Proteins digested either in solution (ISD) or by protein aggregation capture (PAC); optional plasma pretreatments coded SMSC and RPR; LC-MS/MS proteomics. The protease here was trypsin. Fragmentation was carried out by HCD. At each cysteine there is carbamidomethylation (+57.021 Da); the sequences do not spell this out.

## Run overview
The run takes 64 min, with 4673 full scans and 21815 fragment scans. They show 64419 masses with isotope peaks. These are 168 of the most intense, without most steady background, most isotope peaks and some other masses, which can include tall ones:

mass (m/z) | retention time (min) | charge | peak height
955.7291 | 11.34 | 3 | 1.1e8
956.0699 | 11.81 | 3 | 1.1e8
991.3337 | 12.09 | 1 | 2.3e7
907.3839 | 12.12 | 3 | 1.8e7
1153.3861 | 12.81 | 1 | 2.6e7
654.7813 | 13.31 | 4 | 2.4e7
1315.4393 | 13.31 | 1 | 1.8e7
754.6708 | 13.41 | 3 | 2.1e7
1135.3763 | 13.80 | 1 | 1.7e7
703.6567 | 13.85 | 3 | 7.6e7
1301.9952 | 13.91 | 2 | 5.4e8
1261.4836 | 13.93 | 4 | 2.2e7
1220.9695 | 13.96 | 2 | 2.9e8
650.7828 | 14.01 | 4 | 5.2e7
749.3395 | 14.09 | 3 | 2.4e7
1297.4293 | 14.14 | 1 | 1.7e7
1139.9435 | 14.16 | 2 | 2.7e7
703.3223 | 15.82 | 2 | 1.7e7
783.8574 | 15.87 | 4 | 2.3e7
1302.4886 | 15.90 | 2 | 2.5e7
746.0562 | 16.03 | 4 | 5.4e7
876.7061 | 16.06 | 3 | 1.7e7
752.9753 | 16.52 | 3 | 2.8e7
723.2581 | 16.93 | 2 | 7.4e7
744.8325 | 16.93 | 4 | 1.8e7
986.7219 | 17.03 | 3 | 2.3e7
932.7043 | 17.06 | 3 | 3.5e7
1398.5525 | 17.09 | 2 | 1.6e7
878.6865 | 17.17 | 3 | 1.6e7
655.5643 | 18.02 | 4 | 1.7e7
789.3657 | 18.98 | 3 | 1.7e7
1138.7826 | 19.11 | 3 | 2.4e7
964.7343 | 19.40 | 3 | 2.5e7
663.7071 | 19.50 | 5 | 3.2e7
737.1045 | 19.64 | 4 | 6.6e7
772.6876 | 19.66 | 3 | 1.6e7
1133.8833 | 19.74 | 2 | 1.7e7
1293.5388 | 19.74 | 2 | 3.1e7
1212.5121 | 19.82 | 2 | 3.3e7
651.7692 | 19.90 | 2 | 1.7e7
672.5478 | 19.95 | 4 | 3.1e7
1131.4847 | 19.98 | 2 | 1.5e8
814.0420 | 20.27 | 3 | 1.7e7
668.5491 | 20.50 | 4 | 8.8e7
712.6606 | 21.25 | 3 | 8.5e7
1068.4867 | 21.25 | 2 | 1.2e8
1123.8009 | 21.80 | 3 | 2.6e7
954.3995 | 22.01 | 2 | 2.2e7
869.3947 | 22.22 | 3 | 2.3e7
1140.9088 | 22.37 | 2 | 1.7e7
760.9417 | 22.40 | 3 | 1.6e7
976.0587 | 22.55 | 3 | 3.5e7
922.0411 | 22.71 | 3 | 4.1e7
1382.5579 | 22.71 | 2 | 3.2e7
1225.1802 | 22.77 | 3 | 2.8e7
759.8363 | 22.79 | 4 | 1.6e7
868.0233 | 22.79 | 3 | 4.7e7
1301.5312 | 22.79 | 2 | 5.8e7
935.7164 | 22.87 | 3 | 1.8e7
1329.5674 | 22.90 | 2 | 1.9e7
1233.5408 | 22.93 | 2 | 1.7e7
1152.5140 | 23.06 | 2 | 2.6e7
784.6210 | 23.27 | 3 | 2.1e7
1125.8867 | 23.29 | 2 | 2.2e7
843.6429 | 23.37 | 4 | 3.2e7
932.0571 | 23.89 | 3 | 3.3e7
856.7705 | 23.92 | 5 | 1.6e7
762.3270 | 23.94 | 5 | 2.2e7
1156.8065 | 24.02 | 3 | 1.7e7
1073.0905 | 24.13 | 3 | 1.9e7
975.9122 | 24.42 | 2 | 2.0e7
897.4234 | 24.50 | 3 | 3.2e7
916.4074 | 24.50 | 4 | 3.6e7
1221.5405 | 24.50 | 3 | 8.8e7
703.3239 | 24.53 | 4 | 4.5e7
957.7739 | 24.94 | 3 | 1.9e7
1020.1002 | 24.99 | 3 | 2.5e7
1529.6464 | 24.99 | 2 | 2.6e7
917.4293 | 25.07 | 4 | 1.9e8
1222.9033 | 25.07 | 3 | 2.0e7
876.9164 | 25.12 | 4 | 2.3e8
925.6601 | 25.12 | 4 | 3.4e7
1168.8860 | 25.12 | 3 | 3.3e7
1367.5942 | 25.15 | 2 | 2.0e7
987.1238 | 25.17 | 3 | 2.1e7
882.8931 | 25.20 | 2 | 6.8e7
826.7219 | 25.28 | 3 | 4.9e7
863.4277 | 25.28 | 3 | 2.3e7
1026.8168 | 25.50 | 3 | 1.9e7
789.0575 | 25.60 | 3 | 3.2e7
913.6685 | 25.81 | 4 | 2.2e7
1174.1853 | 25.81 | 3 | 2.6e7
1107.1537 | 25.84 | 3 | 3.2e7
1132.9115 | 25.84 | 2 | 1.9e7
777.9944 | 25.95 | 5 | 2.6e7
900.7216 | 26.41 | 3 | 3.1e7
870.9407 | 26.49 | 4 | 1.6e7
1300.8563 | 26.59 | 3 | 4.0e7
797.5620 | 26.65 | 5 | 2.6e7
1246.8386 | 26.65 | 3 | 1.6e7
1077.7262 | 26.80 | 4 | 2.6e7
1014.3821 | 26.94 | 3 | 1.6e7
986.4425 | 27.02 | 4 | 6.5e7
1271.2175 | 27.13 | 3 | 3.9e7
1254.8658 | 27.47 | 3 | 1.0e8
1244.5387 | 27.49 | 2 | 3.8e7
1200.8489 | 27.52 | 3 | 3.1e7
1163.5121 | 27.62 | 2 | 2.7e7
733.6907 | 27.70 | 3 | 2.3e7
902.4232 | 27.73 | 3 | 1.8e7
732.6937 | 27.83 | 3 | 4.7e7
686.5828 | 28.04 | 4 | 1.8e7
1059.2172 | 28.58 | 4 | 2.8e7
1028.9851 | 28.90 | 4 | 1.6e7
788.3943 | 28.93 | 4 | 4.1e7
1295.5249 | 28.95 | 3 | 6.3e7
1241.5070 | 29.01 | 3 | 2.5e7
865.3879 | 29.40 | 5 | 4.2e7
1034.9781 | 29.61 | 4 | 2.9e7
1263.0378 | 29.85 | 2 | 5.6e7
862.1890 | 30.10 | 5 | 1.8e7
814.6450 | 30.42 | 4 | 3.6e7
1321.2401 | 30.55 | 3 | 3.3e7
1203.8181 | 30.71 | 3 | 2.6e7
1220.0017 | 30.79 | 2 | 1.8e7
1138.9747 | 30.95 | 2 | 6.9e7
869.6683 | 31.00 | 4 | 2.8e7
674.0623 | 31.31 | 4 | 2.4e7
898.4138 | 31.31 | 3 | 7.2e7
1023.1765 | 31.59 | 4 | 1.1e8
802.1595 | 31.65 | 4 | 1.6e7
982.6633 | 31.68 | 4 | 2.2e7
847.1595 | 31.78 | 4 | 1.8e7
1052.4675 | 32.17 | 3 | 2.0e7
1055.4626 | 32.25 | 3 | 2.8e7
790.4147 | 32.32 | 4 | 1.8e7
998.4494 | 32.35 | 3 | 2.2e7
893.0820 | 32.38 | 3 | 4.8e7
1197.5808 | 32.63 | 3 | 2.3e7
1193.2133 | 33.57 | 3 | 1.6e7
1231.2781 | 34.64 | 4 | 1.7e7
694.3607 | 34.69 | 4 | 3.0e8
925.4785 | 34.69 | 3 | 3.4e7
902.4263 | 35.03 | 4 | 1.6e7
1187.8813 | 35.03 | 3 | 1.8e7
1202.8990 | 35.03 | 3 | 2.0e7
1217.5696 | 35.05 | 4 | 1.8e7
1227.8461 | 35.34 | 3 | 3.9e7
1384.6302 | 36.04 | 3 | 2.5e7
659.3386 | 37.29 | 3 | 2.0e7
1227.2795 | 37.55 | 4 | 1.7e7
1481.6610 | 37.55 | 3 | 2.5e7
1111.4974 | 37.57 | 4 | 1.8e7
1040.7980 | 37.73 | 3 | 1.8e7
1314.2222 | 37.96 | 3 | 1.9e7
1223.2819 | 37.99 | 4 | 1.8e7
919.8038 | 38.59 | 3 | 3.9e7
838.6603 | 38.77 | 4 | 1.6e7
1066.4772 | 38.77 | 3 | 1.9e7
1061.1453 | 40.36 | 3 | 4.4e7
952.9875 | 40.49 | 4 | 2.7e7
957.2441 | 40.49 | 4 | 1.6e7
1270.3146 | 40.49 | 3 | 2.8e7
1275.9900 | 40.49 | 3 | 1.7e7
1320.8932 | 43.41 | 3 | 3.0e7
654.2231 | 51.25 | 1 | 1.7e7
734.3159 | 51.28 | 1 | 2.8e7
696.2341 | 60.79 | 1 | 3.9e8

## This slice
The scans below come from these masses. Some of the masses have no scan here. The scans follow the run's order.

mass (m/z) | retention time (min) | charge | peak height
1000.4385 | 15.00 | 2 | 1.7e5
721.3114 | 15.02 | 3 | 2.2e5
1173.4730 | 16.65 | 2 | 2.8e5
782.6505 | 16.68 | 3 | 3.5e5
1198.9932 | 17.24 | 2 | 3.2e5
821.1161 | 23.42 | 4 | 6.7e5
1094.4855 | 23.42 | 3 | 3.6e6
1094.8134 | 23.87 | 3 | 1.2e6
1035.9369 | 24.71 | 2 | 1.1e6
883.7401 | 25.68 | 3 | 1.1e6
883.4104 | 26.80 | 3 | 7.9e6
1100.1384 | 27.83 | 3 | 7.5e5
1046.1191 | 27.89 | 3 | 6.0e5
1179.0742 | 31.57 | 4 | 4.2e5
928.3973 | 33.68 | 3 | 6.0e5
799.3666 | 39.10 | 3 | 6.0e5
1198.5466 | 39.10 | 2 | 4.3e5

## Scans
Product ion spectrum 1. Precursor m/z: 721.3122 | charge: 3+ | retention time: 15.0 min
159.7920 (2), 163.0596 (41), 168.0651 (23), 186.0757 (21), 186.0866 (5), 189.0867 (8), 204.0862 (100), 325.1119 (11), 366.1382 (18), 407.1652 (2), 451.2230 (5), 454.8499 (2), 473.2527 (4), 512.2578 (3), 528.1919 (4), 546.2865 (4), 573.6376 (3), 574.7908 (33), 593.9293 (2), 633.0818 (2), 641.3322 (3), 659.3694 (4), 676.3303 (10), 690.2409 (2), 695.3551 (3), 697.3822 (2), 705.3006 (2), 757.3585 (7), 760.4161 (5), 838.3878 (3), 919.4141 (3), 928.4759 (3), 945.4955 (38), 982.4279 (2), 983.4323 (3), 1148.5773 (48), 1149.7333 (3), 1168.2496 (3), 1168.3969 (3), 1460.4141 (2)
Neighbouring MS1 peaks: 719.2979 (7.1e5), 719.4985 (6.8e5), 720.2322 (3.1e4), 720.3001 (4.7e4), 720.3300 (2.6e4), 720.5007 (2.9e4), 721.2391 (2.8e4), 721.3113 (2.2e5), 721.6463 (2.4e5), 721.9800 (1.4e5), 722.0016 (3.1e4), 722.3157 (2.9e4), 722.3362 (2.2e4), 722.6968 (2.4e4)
Peak identities:
| m/z | ion |
|---|---|
| 546.2865 | y5 |
| 659.3694 | y6 |
| 760.4161 | y7 |
| 186.0866 | b2 |
| 168.0651 | HexNAc-2H2O oxonium |
| 186.0757 | HexNAc-H2O oxonium |
| 204.0862 | HexNAc oxonium |
| 366.1382 | HexHexNAc oxonium |
| 451.2230 | Y2^3 |
| 473.2527 | Y0^2 |
| 528.1919 | Hex2HexNAc oxonium |
| 574.7908 | Y1^2 |
| 676.3303 | Y2^2 |
| 757.3585 | Y3^2 |
| 838.3878 | Y4^2 |
| 919.4141 | Y5^2 |
| 945.4955 | Y0 |
| 1148.5773 | Y1 |
Matches:
1) N(+1216.42)ATLAEQAK (probable, 90%)

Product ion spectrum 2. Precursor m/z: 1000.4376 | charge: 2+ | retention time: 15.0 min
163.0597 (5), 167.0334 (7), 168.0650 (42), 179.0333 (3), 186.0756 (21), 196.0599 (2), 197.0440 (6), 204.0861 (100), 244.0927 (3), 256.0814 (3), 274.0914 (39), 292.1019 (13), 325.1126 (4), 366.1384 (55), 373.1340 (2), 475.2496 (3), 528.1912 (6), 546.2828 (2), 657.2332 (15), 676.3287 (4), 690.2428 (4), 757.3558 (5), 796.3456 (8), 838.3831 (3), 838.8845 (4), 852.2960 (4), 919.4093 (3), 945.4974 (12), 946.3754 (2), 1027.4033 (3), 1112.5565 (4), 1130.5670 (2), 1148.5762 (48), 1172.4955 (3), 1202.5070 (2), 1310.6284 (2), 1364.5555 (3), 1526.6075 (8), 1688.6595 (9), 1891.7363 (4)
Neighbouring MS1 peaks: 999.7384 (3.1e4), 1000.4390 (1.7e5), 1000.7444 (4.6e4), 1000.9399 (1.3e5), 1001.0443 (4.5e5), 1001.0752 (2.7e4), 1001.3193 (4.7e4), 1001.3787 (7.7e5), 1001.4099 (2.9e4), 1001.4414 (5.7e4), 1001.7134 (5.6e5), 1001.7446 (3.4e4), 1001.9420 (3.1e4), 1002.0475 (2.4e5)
Peak identities:
| m/z | ion |
|---|---|
| 475.2496 | y4 |
| 546.2828 | y5 |
| 168.0650 | HexNAc-2H2O oxonium |
| 186.0756 | HexNAc-H2O oxonium |
| 204.0861 | HexNAc oxonium |
| 366.1384 | HexHexNAc oxonium |
| 528.1912 | Hex2HexNAc oxonium |
| 676.3287 | Y2^2 |
| 757.3558 | Y3^2 |
| 838.3831 | Y4^2 |
| 919.4093 | Y5^2 |
| 945.4974 | Y0 |
| 1148.5762 | Y1 |
| 838.8845 | Y4^2 isotope |
Matches:
1) NATLAEQAK, glycosylated (about 1054 Da of glycan, composition uncertain) (probable, 90%)

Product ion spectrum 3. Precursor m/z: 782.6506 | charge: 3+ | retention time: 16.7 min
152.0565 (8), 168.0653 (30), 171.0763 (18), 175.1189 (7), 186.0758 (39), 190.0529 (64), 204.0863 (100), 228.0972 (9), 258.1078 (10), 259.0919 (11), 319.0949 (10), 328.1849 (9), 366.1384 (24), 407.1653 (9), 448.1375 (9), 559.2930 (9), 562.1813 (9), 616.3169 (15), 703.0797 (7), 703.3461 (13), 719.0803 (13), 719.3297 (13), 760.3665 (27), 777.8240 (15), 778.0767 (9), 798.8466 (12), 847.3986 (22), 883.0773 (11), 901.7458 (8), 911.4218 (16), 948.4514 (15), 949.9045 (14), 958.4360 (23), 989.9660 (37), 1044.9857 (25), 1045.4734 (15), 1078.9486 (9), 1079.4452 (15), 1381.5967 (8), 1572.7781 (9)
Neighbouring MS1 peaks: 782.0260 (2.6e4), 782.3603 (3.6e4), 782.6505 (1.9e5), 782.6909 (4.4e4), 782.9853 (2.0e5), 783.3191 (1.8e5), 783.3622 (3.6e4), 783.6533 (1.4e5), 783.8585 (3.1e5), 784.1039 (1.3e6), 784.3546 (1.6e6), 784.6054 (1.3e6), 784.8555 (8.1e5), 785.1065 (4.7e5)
Peak identities:
| m/z | ion |
|---|---|
| 175.1189 | y1 |
| 559.2930 | y5 |
| 616.3169 | y6 |
| 703.3461 | y7 |
| 760.3665 | y8 |
| 847.3986 | y9 |
| 948.4514 | y10 |
| 1381.5967 | y15 |
| 798.8466 | y18^2 |
| 949.9045 | y22^2 |
| 1078.9486 | y24^2 |
| 190.0529 | b1 |
| 319.0949 | b2 |
| 448.1375 | b3 |
| 562.1813 | b5 |
| 1079.4452 | y24^2 isotope |
Matches:
1) (+42.01)-M(+15.99)EEGGSTGSAGSDSSTSGSGGAQQR (secure, 99%)

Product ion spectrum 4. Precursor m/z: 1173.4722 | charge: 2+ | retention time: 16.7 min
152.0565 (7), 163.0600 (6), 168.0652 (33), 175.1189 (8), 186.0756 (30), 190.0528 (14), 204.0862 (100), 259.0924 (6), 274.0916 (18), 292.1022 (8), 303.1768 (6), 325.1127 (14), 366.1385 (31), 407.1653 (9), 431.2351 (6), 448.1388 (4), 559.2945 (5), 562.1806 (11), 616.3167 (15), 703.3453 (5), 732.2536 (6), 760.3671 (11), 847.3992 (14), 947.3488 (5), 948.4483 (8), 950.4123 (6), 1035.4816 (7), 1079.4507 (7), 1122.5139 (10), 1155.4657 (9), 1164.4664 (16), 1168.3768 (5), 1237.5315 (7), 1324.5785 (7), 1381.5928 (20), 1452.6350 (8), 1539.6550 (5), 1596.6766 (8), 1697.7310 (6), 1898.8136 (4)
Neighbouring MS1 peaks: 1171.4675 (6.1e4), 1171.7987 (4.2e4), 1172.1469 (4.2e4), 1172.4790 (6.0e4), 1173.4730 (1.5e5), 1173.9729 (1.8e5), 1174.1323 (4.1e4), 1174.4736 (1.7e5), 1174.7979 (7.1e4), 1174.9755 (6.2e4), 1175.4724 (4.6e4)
Same neutral mass as scan 3, at another charge and at about the same time. Recurring here: scan 3's y1, y5, y6, y7, y8, y9, y10 and y15.
Peak identities:
| m/z | ion |
|---|---|
| 175.1189 | y1 |
| 303.1768 | y2 |
| 431.2351 | y3 |
| 559.2945 | y5 |
| 616.3167 | y6 |
| 703.3453 | y7 |
| 760.3671 | y8 |
| 847.3992 | y9 |
| 948.4483 | y10 |
| 1035.4816 | y11 |
| 1122.5139 | y12 |
| 1237.5315 | y13 |
| 1324.5785 | y14 |
| 1381.5928 | y15 |
| 1452.6350 | y16 |
| 1539.6550 | y17 |
| 1596.6766 | y18 |
| 1697.7310 | y19 |
| 1898.8136 | y22 |
| 190.0528 | b1 |
| 448.1388 | b3 |
| 562.1806 | b5 |
| 732.2536 | b7-H2O |
| 947.3488 | b10-H2O |
| 1164.4664 | parent-H2O^2 |
| 259.0924 | int(EE) |
Matches:
1) (+42.01)-M(+15.99)EEGGSTGSAGSDSSTSGSGGAQQR (secure, 99%)

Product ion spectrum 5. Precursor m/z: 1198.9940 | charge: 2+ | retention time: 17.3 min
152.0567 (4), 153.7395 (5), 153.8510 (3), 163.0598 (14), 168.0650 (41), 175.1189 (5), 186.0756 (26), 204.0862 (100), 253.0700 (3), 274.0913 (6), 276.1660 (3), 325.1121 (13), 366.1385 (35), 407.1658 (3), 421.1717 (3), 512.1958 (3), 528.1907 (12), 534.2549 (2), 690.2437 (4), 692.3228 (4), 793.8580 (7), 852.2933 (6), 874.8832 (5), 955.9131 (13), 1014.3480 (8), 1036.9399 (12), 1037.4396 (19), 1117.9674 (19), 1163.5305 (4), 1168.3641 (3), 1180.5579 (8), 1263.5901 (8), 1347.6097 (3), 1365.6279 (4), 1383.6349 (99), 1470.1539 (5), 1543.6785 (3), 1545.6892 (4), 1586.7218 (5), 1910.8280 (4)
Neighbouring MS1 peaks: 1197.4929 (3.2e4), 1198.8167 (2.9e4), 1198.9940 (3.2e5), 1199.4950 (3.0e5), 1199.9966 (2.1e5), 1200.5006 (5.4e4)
Peak identities:
| m/z | ion |
|---|---|
| 175.1189 | y1 |
| 276.1660 | y2 |
| 421.1717 | b3 |
| 534.2549 | b4 |
| 168.0650 | HexNAc-2H2O oxonium |
| 186.0756 | HexNAc-H2O oxonium |
| 204.0862 | HexNAc oxonium |
| 366.1385 | HexHexNAc oxonium |
| 528.1907 | Hex2HexNAc oxonium |
| 692.3228 | Y1^2 |
| 793.8580 | Y2^2 |
| 874.8832 | Y3^2 |
| 955.9131 | Y4^2 |
| 1036.9399 | Y5^2 |
| 1180.5579 | Y0 |
| 1383.6349 | Y1 |
| 1586.7218 | Y2 |
| 1910.8280 | Y4 |
| 1037.4396 | Y5^2 isotope |
Matches:
1) YEQLQNETR with an N-glycan of about 1216 Da, composition not settled (probable, 90%)

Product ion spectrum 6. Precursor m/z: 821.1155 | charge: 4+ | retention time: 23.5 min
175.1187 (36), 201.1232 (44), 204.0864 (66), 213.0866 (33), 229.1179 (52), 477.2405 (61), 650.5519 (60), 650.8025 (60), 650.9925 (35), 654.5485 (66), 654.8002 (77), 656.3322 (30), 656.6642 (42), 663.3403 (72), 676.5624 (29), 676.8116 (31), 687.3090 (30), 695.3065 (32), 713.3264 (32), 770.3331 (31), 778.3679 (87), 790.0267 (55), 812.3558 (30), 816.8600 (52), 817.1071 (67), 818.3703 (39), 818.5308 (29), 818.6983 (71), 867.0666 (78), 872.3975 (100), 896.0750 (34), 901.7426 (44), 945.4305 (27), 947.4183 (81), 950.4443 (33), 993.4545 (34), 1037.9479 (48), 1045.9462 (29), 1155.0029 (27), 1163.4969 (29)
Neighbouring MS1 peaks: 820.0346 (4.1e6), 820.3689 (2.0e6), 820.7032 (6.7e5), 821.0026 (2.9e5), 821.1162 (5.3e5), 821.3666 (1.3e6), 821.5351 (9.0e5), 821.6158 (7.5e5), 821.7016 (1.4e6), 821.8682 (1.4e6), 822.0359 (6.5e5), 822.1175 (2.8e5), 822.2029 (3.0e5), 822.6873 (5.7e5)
Peak identities:
| m/z | ion |
|---|---|
| 175.1187 | y1 |
| 477.2405 | y4 |
| 663.3403 | y6 |
| 778.3679 | y7 |
| 993.4545 | y9 |
| 947.4183 | y17^2 |
| 229.1179 | b2 |
| 201.1232 | a2 |
| 816.8600 | parent-NH3^4 |
| 817.1071 | parent-NH3^4 isotope |
Matches:
1) VEECVQTSNNNISTQHSCLSSQDSVNTSR (probable, 90%)

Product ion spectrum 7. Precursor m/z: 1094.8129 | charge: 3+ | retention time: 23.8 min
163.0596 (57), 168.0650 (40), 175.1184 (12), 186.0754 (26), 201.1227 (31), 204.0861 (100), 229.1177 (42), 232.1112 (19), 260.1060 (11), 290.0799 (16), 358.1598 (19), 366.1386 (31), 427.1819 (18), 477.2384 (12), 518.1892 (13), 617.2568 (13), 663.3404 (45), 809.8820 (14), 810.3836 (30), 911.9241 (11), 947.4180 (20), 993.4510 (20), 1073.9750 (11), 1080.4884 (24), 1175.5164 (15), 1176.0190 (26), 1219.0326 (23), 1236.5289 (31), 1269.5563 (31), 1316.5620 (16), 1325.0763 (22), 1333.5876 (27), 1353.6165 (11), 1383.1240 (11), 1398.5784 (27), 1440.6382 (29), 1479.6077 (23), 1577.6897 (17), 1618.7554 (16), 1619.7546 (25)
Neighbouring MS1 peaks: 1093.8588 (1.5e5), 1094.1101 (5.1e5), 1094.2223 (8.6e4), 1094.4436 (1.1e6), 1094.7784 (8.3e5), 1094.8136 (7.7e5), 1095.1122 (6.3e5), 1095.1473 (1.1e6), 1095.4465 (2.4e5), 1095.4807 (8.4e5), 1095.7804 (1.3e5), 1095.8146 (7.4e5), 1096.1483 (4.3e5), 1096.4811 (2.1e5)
Peak identities:
| m/z | ion |
|---|---|
| 175.1184 | y1 |
| 477.2384 | y4 |
| 663.3404 | y6 |
| 993.4510 | y9 |
| 1080.4884 | y10 |
| 1440.6382 | y13 |
| 947.4180 | y17^2 |
| 1175.5164 | y21^2 |
| 1219.0326 | y22^2 |
| 1269.5563 | y23^2 |
| 1333.5876 | y24^2 |
| 1383.1240 | y25^2 |
| 229.1177 | b2 |
| 358.1598 | b3 |
| 518.1892 | b4 |
| 617.2568 | b5 |
| 1325.0763 | y24-NH3^2 |
| 201.1227 | a2 |
| 232.1112 | int(CV-CO) |
| 260.1060 | int(CV) |
| 290.0799 | int(EC) |
| 1176.0190 | y21^2 isotope |
Matches:
1) VEECVQTSNN(+0.98)NISTQHSCLSSQDSVNTSR (outside chance, 35%)
2) VEECVQTSNNN(+0.98)ISTQHSCLSSQDSVNTSR (outside chance, 35%)
3) VEECVQTSN(+0.98)NNISTQHSCLSSQDSVNTSR (outside chance, 30%)
Localization is not certain.

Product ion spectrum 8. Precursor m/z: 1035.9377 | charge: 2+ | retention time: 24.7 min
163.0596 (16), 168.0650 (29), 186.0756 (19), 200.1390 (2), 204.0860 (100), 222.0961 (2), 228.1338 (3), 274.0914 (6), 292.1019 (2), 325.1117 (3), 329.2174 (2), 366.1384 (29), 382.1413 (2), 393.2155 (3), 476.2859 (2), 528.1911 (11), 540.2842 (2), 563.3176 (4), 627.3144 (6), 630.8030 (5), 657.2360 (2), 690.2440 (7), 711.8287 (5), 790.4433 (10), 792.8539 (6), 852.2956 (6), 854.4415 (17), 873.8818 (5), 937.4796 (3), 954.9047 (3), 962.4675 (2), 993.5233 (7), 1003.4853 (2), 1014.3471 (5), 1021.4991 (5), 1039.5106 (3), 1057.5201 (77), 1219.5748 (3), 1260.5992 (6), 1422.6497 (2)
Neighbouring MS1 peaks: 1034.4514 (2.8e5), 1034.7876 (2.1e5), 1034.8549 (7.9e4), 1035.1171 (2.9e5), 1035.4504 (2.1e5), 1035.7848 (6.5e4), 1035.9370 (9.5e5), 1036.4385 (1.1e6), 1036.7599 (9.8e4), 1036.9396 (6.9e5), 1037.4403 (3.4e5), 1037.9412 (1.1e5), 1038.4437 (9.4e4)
Peak identities:
| m/z | ion |
|---|---|
| 393.2155 | y3 |
| 540.2842 | y4 |
| 627.3144 | y5 |
| 228.1338 | b2 |
| 329.2174 | y3-CH4SO |
| 476.2859 | y4-CH4SO |
| 563.3176 | y5-CH4SO |
| 200.1390 | a2 |
| 168.0650 | HexNAc-2H2O oxonium |
| 186.0756 | HexNAc-H2O oxonium |
| 204.0860 | HexNAc oxonium |
| 366.1384 | HexHexNAc oxonium |
| 528.1911 | Hex2HexNAc oxonium |
| 630.8030 | Y2^2 |
| 711.8287 | Y3^2 |
| 792.8539 | Y4^2 |
| 854.4415 | Y0 |
| 873.8818 | Y5^2 |
| 1057.5201 | Y1 |
| 1260.5992 | Y2 |
| 1422.6497 | Y3 |
| 382.1413 | int(SFM(+15.99)) |
Matches:
1) NISFM(+15.99)VK plus an N-glycan near 1216 Da; its composition is open (probable, 90%)

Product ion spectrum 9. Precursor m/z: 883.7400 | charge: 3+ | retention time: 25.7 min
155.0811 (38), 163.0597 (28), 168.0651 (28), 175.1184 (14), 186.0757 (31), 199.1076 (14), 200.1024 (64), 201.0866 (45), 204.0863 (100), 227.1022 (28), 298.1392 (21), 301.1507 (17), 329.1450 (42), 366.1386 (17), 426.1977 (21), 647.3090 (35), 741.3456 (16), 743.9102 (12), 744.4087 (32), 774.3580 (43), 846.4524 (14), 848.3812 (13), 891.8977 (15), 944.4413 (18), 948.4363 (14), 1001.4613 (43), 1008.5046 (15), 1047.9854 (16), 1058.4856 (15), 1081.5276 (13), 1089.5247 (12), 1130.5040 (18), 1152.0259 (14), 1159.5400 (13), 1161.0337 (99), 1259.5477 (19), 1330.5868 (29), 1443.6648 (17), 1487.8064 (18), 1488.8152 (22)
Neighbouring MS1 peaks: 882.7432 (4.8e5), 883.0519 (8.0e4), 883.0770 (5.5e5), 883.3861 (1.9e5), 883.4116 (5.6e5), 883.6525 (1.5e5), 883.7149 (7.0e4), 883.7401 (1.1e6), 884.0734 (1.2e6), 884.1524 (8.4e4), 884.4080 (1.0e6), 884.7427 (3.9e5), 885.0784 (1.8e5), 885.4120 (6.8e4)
Peak identities:
| m/z | ion |
|---|---|
| 175.1184 | y1 |
| 647.3090 | y7 |
| 944.4413 | y10 |
| 1001.4613 | y11 |
| 1130.5040 | y12 |
| 1259.5477 | y13 |
| 1330.5868 | y14 |
| 1443.6648 | y15 |
| 848.3812 | y17^2 |
| 891.8977 | y18^2 |
| 948.4363 | y19^2 |
| 1047.9854 | y21^2 |
| 1161.0337 | y23^2 |
| 200.1024 | b3 |
| 329.1450 | b4 |
| 426.1977 | b5 |
| 1152.0259 | y23-H2O^2 |
| 301.1507 | a4 |
| 155.0811 | int(GP) |
| 199.1076 | int(EP-CO) |
| 201.0866 | int(AE) |
| 227.1022 | int(EP) |
| 298.1392 | int(AEP) |
Matches:
1) GAAEPEAQLSN(+0.98)HLAEEGPAEGSGEAAR (probable, 95%)

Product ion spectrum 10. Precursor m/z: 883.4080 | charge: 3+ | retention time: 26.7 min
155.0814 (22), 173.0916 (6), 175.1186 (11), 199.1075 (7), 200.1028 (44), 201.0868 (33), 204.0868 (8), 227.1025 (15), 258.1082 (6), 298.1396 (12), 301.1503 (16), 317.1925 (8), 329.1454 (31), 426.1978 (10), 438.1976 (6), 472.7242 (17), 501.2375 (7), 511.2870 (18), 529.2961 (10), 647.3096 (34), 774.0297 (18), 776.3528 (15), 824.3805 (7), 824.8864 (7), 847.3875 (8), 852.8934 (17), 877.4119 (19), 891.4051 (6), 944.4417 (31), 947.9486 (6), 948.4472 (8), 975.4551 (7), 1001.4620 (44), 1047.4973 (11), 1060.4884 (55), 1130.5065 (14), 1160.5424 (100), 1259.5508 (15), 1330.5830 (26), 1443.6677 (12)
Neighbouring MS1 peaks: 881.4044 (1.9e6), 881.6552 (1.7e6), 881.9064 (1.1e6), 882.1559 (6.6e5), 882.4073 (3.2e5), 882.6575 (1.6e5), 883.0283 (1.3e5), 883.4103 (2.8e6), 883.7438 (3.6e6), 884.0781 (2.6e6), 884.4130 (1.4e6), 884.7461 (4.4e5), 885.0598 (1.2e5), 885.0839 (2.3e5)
Against scan 9, this peptide measures about 1.00 Da lighter. The peaks in common include scan 9's y1, y7, y10, y11, y12, y13, y14 and y15. Moved by the same mass, divided by the ion's charge: scan 9's y18^2 to 891.4051, y19^2 to 947.9486, y21^2 to 1047.4973, y23^2 to 1160.5424.
Peak identities:
| m/z | ion |
|---|---|
| 175.1186 | y1 |
| 317.1925 | y3 |
| 647.3096 | y7 |
| 776.3528 | y8 |
| 847.3875 | y9 |
| 944.4417 | y10 |
| 472.7242 | y10^2 |
| 1001.4620 | y11 |
| 501.2375 | y11^2 |
| 1130.5065 | y12 |
| 1259.5508 | y13 |
| 1330.5830 | y14 |
| 1443.6677 | y15 |
| 891.4051 | y18^2 |
| 947.9486 | y19^2 |
| 1047.4973 | y21^2 |
| 1160.5424 | y23^2 |
| 200.1028 | b3 |
| 329.1454 | b4 |
| 426.1978 | b5 |
| 824.3805 | b16^2 |
| 852.8934 | b17^2 |
| 301.1503 | a4 |
| 877.4119 | parent-H2O^3 |
| 155.0814 | int(GP) |
| 173.0916 | int(AE-CO) |
| 199.1075 | int(EP-CO) |
| 201.0868 | int(AE) |
| 227.1025 | int(EP) |
| 258.1082 | int(AEG) |
| 298.1396 | int(AEP) |
| 824.8864 | b16^2 isotope |
| 948.4472 | y19^2 isotope |
Matches:
1) GAAEPEAQLSNHLAEEGPAEGSGEAAR (secure, 99%)

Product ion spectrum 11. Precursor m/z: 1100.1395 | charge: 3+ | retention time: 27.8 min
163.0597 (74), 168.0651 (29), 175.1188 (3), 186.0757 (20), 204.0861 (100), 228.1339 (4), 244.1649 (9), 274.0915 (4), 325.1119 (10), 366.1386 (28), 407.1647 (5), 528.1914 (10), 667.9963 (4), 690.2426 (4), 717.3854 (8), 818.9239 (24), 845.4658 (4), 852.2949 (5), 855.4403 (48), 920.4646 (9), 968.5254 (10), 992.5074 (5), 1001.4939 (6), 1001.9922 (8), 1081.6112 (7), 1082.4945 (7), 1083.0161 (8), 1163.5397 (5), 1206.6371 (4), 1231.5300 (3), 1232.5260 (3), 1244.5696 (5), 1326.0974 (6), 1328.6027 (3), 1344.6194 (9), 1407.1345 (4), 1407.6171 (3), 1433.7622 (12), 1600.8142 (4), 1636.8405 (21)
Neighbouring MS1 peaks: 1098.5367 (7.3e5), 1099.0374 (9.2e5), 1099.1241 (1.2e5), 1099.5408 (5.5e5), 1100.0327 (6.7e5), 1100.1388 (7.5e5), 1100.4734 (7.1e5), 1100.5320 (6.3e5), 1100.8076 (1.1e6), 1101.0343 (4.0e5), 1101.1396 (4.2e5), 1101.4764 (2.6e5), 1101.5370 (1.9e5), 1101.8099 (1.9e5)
Peak identities:
| m/z | ion |
|---|---|
| 244.1649 | y2 |
| 845.4658 | y8 |
| 992.5074 | y9 |
| 1206.6371 | y11 |
| 228.1339 | b2 |
| 168.0651 | HexNAc-2H2O oxonium |
| 186.0757 | HexNAc-H2O oxonium |
| 204.0861 | HexNAc oxonium |
| 366.1386 | HexHexNAc oxonium |
| 528.1914 | Hex2HexNAc oxonium |
| 667.9963 | Y3^3 |
| 717.3854 | Y0^2 |
| 818.9239 | Y1^2 |
| 920.4646 | Y2^2 |
| 1001.4939 | Y3^2 |
| 1163.5397 | Y5^2 |
| 1433.7622 | Y0 |
| 1636.8405 | Y1 |
| 1001.9922 | Y3^2 isotope |
Matches:
1) NLTLM(+15.99)ATTSQLPK, glycosylated (about 1865 Da of glycan, composition uncertain) (probable, 90%)

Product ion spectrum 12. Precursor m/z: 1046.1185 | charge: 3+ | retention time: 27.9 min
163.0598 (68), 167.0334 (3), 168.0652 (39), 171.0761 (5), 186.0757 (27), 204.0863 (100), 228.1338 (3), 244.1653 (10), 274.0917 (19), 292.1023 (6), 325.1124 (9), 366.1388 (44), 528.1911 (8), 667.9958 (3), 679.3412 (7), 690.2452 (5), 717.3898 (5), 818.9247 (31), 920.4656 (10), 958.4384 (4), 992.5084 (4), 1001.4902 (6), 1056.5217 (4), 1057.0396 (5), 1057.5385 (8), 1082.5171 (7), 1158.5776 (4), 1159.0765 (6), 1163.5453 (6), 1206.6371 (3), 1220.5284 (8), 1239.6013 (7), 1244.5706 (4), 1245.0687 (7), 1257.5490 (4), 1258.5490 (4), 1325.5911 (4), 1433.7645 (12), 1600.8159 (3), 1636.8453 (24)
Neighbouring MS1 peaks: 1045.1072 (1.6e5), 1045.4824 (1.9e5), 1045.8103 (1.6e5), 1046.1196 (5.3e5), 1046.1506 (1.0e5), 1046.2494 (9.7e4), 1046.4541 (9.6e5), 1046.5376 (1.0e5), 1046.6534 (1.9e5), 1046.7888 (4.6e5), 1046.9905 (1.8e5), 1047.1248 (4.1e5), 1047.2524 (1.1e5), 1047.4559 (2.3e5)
Peak identities:
| m/z | ion |
|---|---|
| 244.1653 | y2 |
| 992.5084 | y9 |
| 1206.6371 | y11 |
| 228.1338 | b2 |
| 168.0652 | HexNAc-2H2O oxonium |
| 186.0757 | HexNAc-H2O oxonium |
| 204.0863 | HexNAc oxonium |
| 366.1388 | HexHexNAc oxonium |
| 528.1911 | Hex2HexNAc oxonium |
| 667.9958 | Y3^3 |
| 717.3898 | Y0^2 |
| 818.9247 | Y1^2 |
| 920.4656 | Y2^2 |
| 1001.4902 | Y3^2 |
| 1082.5171 | Y4^2 |
| 1163.5453 | Y5^2 |
| 1433.7645 | Y0 |
| 1636.8453 | Y1 |
Matches:
1) NLTLM(+15.99)ATTSQLPK, glycosylated (about 1703 Da of glycan, composition uncertain) (probable, 90%)

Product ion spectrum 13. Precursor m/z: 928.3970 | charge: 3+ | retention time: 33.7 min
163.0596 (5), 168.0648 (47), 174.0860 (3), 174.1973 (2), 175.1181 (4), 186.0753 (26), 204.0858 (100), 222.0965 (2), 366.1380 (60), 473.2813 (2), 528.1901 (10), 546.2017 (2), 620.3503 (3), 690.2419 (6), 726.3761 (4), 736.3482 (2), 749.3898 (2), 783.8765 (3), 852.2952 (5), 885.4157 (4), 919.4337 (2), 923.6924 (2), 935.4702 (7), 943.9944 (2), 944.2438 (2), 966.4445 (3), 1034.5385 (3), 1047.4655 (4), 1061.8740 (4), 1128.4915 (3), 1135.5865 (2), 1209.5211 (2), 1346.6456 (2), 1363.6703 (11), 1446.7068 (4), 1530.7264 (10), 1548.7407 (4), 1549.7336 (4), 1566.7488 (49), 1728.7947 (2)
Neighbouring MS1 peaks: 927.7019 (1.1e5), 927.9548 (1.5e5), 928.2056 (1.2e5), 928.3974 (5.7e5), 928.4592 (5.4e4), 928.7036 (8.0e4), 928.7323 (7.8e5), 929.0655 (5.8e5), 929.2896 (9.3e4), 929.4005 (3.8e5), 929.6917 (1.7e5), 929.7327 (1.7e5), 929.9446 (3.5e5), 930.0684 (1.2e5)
Peak identities:
| m/z | ion |
|---|---|
| 175.1181 | y1 |
| 473.2813 | y4 |
| 620.3503 | y5 |
| 749.3898 | y6 |
| 935.4702 | y7 |
| 1034.5385 | y8 |
| 1135.5865 | y9 |
| 168.0648 | HexNAc-2H2O oxonium |
| 186.0753 | HexNAc-H2O oxonium |
| 204.0858 | HexNAc oxonium |
| 366.1380 | HexHexNAc oxonium |
| 528.1901 | Hex2HexNAc oxonium |
| 783.8765 | Y1^2 |
| 885.4157 | Y2^2 |
| 966.4445 | Y3^2 |
| 1047.4655 | Y4^2 |
| 1128.4915 | Y5^2 |
| 1363.6703 | Y0 |
| 1566.7488 | Y1 |
Matches:
1) N(+1419.50)NTVWEFANIR (probable, 90%)

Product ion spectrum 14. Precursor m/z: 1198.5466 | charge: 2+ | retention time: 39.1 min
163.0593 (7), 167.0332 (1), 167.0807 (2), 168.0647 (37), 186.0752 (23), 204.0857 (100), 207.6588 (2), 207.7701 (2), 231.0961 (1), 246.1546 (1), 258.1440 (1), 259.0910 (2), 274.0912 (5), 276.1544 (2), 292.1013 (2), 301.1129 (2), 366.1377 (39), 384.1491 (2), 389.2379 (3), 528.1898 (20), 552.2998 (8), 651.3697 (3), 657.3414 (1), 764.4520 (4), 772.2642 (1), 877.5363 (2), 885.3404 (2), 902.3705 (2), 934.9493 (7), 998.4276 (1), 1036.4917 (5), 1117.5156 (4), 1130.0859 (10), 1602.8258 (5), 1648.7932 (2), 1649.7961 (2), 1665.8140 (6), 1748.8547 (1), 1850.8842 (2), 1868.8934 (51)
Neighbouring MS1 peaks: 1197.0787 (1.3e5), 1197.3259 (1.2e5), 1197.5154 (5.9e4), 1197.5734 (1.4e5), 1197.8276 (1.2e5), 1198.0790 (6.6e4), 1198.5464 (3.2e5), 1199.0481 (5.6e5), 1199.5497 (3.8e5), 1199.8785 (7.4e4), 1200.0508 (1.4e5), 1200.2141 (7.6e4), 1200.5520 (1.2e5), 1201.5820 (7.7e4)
Peak identities:
| m/z | ion |
|---|---|
| 276.1544 | y2 |
| 389.2379 | y3 |
| 552.2998 | y4 |
| 651.3697 | y5 |
| 764.4520 | y6 |
| 877.5363 | y7 |
| 301.1129 | b3 |
| 902.3705 | b8 |
| 258.1440 | y2-H2O |
| 384.1491 | b4-H2O |
| 772.2642 | b7-NH3 |
| 885.3404 | b8-NH3 |
| 998.4276 | b9-NH3 |
| 168.0647 | HexNAc-2H2O oxonium |
| 186.0752 | HexNAc-H2O oxonium |
| 204.0857 | HexNAc oxonium |
| 366.1377 | HexHexNAc oxonium |
| 528.1898 | Hex2HexNAc oxonium |
| 934.9493 | Y1^2 |
| 1036.4917 | Y2^2 |
| 1117.5156 | Y3^2 |
| 1665.8140 | Y0 |
| 1868.8934 | Y1 |
| 231.0961 | int(TE) |
| 259.0910 | int(EE) |
Matches:
1) DNATEEEILVYLEK plus an N-glycan near 730 Da; its composition is open (probable, 90%)

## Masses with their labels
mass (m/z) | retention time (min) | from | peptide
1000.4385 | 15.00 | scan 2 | NATLAEQAK carrying about 1054 Da of N-glycan of unsettled composition
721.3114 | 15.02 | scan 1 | N(+1216.42)ATLAEQAK
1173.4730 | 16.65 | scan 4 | (+42.01)-M(+15.99)EEGGSTGSAGSDSSTSGSGGAQQR
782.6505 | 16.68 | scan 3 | (+42.01)-M(+15.99)EEGGSTGSAGSDSSTSGSGGAQQR
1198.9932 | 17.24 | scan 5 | YEQLQNETR with an N-glycan of about 1216 Da, composition not settled
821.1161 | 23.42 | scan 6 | VEECVQTSNNNISTQHSCLSSQDSVNTSR
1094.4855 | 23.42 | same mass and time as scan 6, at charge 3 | VEECVQTSNNNISTQHSCLSSQDSVNTSR
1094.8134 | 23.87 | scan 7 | VEECVQTSNN(+0.98)NISTQHSCLSSQDSVNTSR (site uncertain)
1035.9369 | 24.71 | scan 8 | NISFM(+15.99)VK plus an N-glycan near 1216 Da; its composition is open
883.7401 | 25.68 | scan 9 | GAAEPEAQLSN(+0.98)HLAEEGPAEGSGEAAR
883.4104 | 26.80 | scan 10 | GAAEPEAQLSNHLAEEGPAEGSGEAAR
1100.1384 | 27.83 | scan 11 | NLTLM(+15.99)ATTSQLPK, glycosylated (about 1865 Da of glycan, composition uncertain)
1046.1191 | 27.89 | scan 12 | NLTLM(+15.99)ATTSQLPK with an N-glycan of about 1703 Da, composition not settled
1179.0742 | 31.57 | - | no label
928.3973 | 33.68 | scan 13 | N(+1419.50)NTVWEFANIR
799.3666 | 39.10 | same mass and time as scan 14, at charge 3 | DNATEEEILVYLEK carrying about 730 Da of N-glycan of unsettled composition
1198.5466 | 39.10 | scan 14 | DNATEEEILVYLEK with an N-glycan of about 730 Da, composition not settled